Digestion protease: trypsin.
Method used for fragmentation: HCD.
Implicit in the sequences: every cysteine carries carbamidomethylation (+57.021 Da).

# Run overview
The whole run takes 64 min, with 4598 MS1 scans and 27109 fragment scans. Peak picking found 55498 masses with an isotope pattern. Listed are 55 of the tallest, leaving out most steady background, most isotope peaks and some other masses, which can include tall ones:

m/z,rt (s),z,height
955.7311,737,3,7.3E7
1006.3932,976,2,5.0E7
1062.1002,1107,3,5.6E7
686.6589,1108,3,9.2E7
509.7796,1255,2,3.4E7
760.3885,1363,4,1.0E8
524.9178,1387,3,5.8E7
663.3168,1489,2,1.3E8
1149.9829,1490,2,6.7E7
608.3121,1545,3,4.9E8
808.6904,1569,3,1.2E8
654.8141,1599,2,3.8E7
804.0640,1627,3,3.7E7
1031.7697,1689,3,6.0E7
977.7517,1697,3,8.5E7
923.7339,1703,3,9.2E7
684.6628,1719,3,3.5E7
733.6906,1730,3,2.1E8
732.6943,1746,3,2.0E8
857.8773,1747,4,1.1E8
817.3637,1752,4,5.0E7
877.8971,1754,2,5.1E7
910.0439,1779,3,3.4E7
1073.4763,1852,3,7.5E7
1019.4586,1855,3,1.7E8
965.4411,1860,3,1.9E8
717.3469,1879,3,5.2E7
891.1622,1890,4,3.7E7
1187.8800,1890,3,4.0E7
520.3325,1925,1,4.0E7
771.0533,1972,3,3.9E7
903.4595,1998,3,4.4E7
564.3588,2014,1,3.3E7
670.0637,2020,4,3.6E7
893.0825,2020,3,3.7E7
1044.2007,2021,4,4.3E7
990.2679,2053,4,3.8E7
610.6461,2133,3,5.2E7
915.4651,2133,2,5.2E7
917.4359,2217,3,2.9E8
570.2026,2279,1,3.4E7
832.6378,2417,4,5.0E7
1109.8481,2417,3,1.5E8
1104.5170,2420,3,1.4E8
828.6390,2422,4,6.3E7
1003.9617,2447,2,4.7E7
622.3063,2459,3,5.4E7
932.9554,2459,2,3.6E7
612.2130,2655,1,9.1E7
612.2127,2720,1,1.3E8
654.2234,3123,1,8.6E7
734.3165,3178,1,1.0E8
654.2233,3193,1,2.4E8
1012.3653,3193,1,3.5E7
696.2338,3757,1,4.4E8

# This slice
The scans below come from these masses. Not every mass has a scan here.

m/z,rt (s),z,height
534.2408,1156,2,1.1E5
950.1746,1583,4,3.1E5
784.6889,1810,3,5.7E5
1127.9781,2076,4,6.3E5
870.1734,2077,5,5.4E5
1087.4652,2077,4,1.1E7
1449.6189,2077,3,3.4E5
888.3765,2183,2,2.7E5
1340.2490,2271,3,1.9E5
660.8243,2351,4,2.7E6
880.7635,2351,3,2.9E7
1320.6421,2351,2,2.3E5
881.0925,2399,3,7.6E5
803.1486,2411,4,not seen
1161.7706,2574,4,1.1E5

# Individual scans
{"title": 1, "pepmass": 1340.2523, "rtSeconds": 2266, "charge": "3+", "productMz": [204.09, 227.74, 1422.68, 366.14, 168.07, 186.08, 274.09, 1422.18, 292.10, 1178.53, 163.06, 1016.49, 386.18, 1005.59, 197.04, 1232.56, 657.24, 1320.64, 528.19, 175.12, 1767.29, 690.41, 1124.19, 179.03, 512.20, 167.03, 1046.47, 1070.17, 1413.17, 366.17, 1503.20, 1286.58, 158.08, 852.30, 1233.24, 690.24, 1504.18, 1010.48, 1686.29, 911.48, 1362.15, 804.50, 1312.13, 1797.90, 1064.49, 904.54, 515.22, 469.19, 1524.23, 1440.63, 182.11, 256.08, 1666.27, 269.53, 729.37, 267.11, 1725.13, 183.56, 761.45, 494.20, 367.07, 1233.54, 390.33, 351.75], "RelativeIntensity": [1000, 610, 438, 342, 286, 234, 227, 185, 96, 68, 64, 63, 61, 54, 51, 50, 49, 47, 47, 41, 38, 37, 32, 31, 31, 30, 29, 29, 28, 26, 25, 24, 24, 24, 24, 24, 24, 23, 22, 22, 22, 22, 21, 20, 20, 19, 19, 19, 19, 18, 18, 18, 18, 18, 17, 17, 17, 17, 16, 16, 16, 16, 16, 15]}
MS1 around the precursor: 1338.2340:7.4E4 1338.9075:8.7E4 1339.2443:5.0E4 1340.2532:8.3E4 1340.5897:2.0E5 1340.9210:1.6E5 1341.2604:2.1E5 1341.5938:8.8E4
First choice: TFHETLNCCGSNTLTTLTTTVLR, glycosylated (about 1378 Da of glycan, composition uncertain)
Probability: 90%
Explained peaks: 168.07 [ox HexNAc-2H2O] | 175.12 [y1] | 186.08 [ox HexNAc-H2O] | 204.09 [ox HexNAc] | 267.11 [int HE] | 366.14 [ox HexHexNAc] | 386.18 [b3] | 515.22 [b4] | 528.19 [ox Hex2HexNAc] | 690.41 [y6] | 904.54 [y8] | 1005.59 [y9] | 1070.17 [Y3+++] | 1124.19 [Y4+++] | 1320.64 [Y0++] | 1422.18 [Y1++] | 1422.68 [Y1++ M+1]

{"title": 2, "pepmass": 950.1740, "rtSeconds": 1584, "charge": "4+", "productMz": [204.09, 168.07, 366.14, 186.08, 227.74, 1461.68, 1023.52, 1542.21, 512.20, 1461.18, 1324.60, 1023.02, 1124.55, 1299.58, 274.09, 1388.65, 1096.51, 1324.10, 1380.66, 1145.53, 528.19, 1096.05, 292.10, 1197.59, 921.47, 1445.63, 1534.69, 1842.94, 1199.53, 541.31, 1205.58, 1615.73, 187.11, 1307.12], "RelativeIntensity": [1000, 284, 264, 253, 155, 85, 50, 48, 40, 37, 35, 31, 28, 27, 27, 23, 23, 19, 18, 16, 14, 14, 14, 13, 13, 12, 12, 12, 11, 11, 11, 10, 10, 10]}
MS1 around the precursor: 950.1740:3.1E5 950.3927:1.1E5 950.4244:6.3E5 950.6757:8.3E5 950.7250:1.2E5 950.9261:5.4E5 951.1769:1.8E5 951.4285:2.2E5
First choice: none found

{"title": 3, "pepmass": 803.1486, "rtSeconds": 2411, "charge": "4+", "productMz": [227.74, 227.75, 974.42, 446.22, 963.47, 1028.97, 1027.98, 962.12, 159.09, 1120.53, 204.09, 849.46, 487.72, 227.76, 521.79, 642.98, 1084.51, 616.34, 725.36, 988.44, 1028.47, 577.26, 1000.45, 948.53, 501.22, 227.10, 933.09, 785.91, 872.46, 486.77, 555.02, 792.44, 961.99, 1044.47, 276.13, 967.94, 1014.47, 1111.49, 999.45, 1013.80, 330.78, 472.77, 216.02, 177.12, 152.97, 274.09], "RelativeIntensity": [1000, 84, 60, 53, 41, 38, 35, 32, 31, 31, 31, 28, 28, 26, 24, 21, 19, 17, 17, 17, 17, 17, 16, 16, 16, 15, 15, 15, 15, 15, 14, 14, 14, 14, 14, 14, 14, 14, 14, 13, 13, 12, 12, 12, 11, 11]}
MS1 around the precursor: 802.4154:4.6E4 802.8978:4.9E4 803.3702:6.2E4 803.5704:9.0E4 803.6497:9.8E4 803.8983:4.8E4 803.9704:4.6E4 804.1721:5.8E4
First choice: FQQLVQQVALGTMAHCQNLTDQLSTYSK
Probability: 60%
Explained peaks: 276.13 [b2] | 616.34 [b5] | 872.46 [b7] | 961.99 [b17-H2O++] | 999.45 [y17++] | 1027.98 [b18++] | 1084.51 [y19++] | 1111.49 [y20-NH3++]

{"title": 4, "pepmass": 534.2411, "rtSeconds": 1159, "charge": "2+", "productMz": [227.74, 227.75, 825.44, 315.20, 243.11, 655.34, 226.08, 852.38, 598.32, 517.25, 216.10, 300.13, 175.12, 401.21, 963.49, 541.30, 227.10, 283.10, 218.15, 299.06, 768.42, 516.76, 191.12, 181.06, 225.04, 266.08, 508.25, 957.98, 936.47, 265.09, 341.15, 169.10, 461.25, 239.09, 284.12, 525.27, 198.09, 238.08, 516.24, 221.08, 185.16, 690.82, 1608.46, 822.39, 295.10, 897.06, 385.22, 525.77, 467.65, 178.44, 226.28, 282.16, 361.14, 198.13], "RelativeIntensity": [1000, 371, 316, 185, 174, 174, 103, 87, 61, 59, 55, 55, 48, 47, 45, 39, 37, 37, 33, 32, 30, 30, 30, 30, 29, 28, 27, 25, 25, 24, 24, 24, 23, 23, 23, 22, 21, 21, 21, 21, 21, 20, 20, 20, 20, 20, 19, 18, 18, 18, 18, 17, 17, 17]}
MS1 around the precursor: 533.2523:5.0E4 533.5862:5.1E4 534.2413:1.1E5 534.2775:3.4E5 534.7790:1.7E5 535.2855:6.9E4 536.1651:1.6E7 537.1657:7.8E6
First choice: not identified
Some peaks fit a peptide that may have been co-isolated: NQGLGGPEPAK/2 at m/z 534.28, with 218.15 [y2] | 243.11 [b2] | 300.13 [b3] | 315.20 [y3] | 541.30 [y5] | 598.32 [y6] | 655.34 [y7] | 768.42 [y8] | 825.44 [y9]

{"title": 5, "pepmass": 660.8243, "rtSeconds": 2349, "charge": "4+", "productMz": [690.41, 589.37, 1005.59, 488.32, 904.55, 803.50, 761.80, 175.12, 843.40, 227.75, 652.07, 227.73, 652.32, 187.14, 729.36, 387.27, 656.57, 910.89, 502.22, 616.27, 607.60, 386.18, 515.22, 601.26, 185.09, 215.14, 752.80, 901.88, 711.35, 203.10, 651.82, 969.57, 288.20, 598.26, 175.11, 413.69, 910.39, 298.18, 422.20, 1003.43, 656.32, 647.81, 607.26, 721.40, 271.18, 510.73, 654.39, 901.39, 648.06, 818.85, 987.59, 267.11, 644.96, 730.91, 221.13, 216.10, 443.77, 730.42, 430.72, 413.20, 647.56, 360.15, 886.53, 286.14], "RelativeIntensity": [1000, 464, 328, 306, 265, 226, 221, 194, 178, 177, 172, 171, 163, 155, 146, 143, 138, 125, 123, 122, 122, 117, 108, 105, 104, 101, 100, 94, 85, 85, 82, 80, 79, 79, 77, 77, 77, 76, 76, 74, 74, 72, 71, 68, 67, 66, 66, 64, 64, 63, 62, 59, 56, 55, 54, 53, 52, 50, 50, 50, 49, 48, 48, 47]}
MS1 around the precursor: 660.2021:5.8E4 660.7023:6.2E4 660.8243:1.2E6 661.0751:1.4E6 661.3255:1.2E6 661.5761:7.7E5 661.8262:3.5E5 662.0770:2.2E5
First choice: TFHETLNCCGSNTLTTLTTTVLR
Probability: 99%
Explained peaks: 175.11 [int TT-CO] | 175.12 [y1] | 185.09 [int TT-H2O] | 187.14 [int TL-CO] | 203.10 [int TT] | 215.14 [int TL] | 216.10 [int NT] | 221.13 [a2] | 267.11 [int HE] | 271.18 [y2-NH3] | 288.20 [y2] | 360.15 [int GSNT] | 386.18 [b3] | 387.27 [y3] | 413.20 [b7-H2O++] | 413.69 [b7-NH3++] | 422.20 [b7++] | 443.77 [y8-H2O++] | 488.32 [y4] | 502.22 [b8++] | 515.22 [b4] | 589.37 [y5] | 598.26 [b5-H2O] | 616.27 [b5] | 656.32 [precursor-H2O++++] | 656.57 [precursor-NH3++++] | 690.41 [y6] | 711.35 [b6-H2O] | 729.36 [b6] | 752.80 [b13-H2O++] | 761.80 [b13++] | 803.50 [y7] | 843.40 [b7] | 886.53 [y8-H2O] | 904.55 [y8] | 910.39 [b16-H2O++] | 910.89 [b16-NH3++] | 987.59 [y9-H2O] | 1003.43 [b8] | 1005.59 [y9]

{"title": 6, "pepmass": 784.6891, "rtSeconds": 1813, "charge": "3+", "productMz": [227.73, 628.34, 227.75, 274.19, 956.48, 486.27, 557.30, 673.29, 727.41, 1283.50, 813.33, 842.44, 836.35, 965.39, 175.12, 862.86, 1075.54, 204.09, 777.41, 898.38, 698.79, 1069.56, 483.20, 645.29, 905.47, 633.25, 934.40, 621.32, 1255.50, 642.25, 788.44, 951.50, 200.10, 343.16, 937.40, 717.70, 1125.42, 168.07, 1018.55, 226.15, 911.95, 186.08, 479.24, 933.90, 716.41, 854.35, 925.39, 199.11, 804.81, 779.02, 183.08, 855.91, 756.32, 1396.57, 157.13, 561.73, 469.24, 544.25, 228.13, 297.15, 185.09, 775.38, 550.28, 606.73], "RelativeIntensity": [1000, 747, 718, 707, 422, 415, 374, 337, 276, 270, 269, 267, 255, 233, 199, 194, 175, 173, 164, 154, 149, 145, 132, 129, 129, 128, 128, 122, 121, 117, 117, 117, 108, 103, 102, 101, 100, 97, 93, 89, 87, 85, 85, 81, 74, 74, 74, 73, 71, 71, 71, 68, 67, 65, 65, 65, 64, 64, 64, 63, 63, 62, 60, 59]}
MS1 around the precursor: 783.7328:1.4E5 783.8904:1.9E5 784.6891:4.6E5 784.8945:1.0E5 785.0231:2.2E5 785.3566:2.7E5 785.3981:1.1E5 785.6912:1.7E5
First choice: RDQSGEYECSALNDVAAPDVR
Probability: 99%
Explained peaks: 175.12 [y1] | 228.13 [int LN] | 274.19 [y2] | 343.16 [int LND] | 469.24 [y4-NH3] | 483.20 [b8++] | 486.27 [y4] | 544.25 [b5] | 557.30 [y5] | 606.73 [b10++] | 628.34 [y6] | 633.25 [b11-H2O++] | 642.25 [b11++] | 645.29 [a6] | 673.29 [b6] | 698.79 [b12++] | 727.41 [y7] | 779.02 [precursor-NH3+++] | 804.81 [b14-NH3++] | 813.33 [b14++] | 836.35 [b7] | 842.44 [y8] | 854.35 [b15-NH3++] | 862.86 [b15++] | 898.38 [b16++] | 925.39 [b17-NH3++] | 933.90 [b17++] | 934.40 [b17++ M+1] | 937.40 [a8] | 956.48 [y9] | 965.39 [b8] | 1069.56 [y10] | 1125.42 [b9] | 1255.50 [a11] | 1283.50 [b11] | 1396.57 [b12]

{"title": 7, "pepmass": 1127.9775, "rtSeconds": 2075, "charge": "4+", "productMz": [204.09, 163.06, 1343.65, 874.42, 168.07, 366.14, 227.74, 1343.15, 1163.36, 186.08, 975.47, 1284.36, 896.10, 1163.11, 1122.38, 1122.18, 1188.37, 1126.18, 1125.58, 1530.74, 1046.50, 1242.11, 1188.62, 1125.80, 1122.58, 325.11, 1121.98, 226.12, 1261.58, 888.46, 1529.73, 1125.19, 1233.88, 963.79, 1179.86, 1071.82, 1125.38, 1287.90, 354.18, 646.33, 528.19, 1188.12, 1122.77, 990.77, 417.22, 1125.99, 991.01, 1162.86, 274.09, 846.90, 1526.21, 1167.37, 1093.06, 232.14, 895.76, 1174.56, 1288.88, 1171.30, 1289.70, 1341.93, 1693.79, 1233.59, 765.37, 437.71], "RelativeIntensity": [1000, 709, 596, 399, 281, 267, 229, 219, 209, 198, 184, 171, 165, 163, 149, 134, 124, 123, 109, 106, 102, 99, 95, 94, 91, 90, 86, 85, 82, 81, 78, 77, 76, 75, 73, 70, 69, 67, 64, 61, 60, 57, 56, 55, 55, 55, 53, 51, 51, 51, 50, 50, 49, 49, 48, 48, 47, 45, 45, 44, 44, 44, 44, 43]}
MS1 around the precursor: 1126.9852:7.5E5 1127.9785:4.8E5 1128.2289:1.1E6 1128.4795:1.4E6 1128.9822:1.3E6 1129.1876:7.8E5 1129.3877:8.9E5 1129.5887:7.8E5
First choice: unassigned

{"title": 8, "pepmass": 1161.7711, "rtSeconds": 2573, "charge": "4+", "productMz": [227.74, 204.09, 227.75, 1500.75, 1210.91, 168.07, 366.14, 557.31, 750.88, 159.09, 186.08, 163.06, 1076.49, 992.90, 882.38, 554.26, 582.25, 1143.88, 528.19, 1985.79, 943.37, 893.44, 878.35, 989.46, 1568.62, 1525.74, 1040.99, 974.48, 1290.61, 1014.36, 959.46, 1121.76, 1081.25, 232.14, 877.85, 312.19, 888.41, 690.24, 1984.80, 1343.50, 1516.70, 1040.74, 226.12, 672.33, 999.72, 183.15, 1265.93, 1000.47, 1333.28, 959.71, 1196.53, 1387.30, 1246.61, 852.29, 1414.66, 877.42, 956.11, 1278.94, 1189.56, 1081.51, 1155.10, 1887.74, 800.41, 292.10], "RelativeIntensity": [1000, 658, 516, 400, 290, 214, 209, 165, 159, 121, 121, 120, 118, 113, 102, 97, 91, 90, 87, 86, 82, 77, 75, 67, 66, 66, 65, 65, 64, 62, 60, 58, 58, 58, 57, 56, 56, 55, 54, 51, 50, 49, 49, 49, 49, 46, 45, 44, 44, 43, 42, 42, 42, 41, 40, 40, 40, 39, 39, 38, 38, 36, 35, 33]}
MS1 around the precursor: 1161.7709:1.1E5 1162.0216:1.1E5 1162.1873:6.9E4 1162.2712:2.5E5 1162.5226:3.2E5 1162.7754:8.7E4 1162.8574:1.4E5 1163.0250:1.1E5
First choice: TDDLHPTLPAGQYYLN[+1216.4229]ITYNYPVHFFDGR
Probability: 90%
Explained peaks: 168.07 [ox HexNAc-2H2O] | 186.08 [ox HexNAc-H2O] | 204.09 [ox HexNAc] | 226.12 [int PAG] | 232.14 [y2] | 312.19 [int PTL] | 366.14 [ox HexHexNAc] | 528.19 [ox Hex2HexNAc] | 554.26 [a5] | 582.25 [b5] | 893.44 [b8] | 974.48 [y8] | 999.72 [Y3++++] | 1210.91 [Y1+++] | 1246.61 [b12] | 1414.66 [y11]

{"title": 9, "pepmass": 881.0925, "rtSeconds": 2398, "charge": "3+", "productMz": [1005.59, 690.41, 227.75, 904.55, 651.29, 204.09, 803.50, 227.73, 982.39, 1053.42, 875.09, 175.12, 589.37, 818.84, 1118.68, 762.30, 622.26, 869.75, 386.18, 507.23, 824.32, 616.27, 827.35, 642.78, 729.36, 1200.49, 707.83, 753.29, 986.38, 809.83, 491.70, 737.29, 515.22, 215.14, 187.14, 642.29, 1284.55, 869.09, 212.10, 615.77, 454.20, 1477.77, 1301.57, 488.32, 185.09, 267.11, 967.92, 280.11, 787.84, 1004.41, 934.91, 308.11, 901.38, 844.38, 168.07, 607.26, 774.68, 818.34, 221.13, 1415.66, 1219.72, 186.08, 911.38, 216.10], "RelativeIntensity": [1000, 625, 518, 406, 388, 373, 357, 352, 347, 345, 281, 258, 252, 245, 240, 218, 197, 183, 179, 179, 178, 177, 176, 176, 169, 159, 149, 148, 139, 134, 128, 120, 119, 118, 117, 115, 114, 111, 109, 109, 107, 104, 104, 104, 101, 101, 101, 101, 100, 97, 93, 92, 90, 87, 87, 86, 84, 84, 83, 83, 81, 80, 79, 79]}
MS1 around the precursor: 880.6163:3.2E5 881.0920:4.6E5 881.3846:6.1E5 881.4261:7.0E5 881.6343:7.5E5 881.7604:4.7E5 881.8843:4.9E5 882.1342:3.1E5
Relative to scan 5, this peptide measures about 0.99 Da heavier. The peaks in common include that scan's b6, y1, y4, y5, y6, y7, y8 and y9. Shifted by that mass, divided by the ion's charge: that scan's b7 to 844.38, b8 to 1004.41, b13++ to 762.30.
First choice: TFHETLN[+0.9840]CCGSNTLTTLTTTVLR
Probability: 98%
Explained peaks: 175.12 [y1] | 187.14 [int TL-CO] | 215.14 [int TL] | 216.10 [int NT] | 221.13 [a2] | 267.11 [int HE] | 386.18 [b3] | 488.32 [y4] | 515.22 [b4] | 589.37 [y5] | 616.27 [b5] | 690.41 [y6] | 729.36 [b6] | 753.29 [b13-H2O++] | 762.30 [b13++] | 803.50 [y7] | 809.83 [b14-H2O++] | 818.84 [b14++] | 827.35 [b7-NH3] | 844.38 [b7] | 875.09 [precursor-H2O+++] | 904.55 [y8] | 911.38 [b16-NH3++] | 967.92 [b17-NH3++] | 1004.41 [b8] | 1005.59 [y9] | 1118.68 [y10] | 1219.72 [y11]

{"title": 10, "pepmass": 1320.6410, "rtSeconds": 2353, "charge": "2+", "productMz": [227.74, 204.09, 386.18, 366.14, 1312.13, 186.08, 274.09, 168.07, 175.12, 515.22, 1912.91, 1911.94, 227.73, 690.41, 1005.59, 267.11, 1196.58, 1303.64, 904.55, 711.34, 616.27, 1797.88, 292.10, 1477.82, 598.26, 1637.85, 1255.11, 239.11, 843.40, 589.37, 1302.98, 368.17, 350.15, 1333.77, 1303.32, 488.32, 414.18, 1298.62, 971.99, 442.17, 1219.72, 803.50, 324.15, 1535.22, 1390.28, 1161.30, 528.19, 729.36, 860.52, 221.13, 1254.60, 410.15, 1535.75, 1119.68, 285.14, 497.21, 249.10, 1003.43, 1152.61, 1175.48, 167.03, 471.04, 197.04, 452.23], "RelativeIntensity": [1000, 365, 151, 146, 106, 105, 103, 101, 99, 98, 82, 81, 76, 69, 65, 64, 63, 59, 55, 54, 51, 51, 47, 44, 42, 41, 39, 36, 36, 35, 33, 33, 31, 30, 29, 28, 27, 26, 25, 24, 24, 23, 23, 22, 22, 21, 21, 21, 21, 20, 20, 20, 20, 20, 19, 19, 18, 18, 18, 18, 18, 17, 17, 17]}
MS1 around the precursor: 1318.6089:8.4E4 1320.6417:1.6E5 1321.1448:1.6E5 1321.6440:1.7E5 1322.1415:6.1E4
The same neutral mass as scan 5, in a different charge state and at about the same time. Recurring here: that scan's b8, y1, y4, y5, y6, y7, y8 and y9.
First choice: TFHETLNCCGSNTLTTLTTTVLR
Probability: 99%
Explained peaks: 175.12 [y1] | 221.13 [a2] | 368.17 [b3-H2O] | 386.18 [b3] | 414.18 [int FHE] | 488.32 [y4] | 497.21 [b4-H2O] | 515.22 [b4] | 589.37 [y5] | 598.26 [b5-H2O] | 616.27 [b5] | 690.41 [y6] | 711.34 [b6-H2O] | 729.36 [b6] | 803.50 [y7] | 843.40 [b7] | 904.55 [y8] | 1003.43 [b8] | 1005.59 [y9] | 1196.58 [y21++] | 1219.72 [y11] | 1312.13 [precursor-NH3++] | 1333.77 [y12] | 1477.82 [y14] | 1637.85 [y15] | 1797.88 [y16] | 1911.94 [y17]

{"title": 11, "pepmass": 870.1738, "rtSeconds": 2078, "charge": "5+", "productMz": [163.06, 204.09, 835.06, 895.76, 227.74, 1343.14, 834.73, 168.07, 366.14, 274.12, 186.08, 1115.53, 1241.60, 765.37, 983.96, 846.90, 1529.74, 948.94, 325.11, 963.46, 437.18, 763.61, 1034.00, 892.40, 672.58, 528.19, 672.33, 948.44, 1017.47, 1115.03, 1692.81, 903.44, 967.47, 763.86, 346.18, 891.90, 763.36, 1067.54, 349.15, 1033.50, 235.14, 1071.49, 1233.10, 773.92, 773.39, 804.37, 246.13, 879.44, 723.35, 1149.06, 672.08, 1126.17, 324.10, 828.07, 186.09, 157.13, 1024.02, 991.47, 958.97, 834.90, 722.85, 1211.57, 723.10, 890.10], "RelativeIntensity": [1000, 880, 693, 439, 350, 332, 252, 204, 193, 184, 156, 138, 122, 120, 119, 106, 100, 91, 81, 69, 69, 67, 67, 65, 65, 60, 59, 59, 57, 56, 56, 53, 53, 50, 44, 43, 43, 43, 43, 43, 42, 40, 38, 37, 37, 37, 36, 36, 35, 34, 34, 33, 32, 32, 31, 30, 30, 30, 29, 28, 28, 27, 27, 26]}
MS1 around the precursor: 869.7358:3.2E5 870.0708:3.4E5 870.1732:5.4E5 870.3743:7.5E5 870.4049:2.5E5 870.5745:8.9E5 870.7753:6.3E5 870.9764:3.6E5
First choice: AN[+1864.6342]YSLQIYPDESHYFHSVALK
Probability: 90%
Explained peaks: 168.07 [ox HexNAc-2H2O] | 186.08 [ox HexNAc-H2O] | 186.09 [b2] | 204.09 [ox HexNAc] | 349.15 [b3] | 366.14 [ox HexHexNAc] | 528.19 [ox Hex2HexNAc] | 672.08 [Y1++++] | 672.33 [Y1++++ M+1] | 672.58 [Y1++++ M+2] | 722.85 [Y2++++] | 723.10 [Y2++++ M+1] | 723.35 [Y2++++ M+2] | 763.36 [Y3++++] | 763.61 [Y3++++ M+1] | 763.86 [Y3++++ M+2] | 765.37 [y13++] | 828.07 [Y0+++] | 846.90 [y14++] | 895.76 [Y1+++] | 903.44 [y15++] | 958.97 [y16-NH3++] | 963.46 [Y2+++] | 967.47 [y16++] | 1017.47 [Y3+++] | 1024.02 [y17++] | 1033.50 [b9-NH3] | 1067.54 [y18++] | 1071.49 [Y4+++] | 1149.06 [y19++] | 1241.60 [Y0++] | 1343.14 [Y1++] | 1529.74 [y13] | 1692.81 [y14]

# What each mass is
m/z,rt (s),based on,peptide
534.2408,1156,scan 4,unassigned
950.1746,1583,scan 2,unassigned
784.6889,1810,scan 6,RDQSGEYECSALNDVAAPDVR
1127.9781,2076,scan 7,unassigned
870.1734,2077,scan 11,AN[+1864.6342]YSLQIYPDESHYFHSVALK
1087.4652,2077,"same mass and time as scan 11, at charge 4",AN[+1864.6342]YSLQIYPDESHYFHSVALK
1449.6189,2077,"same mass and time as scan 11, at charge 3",AN[+1864.6342]YSLQIYPDESHYFHSVALK
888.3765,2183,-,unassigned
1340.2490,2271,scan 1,TFHETLNCCGSNTLTTLTTTVLR carrying about 1378 Da of N-glycan of unsettled composition
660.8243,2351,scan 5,TFHETLNCCGSNTLTTLTTTVLR
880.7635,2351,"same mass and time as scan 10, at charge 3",TFHETLNCCGSNTLTTLTTTVLR
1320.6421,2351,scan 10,TFHETLNCCGSNTLTTLTTTVLR
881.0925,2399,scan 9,TFHETLN[+0.9840]CCGSNTLTTLTTTVLR
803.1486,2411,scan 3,FQQLVQQVALGTMAHCQNLTDQLSTYSK (uncertain)
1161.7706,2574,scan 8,TDDLHPTLPAGQYYLN[+1216.4229]ITYNYPVHFFDGR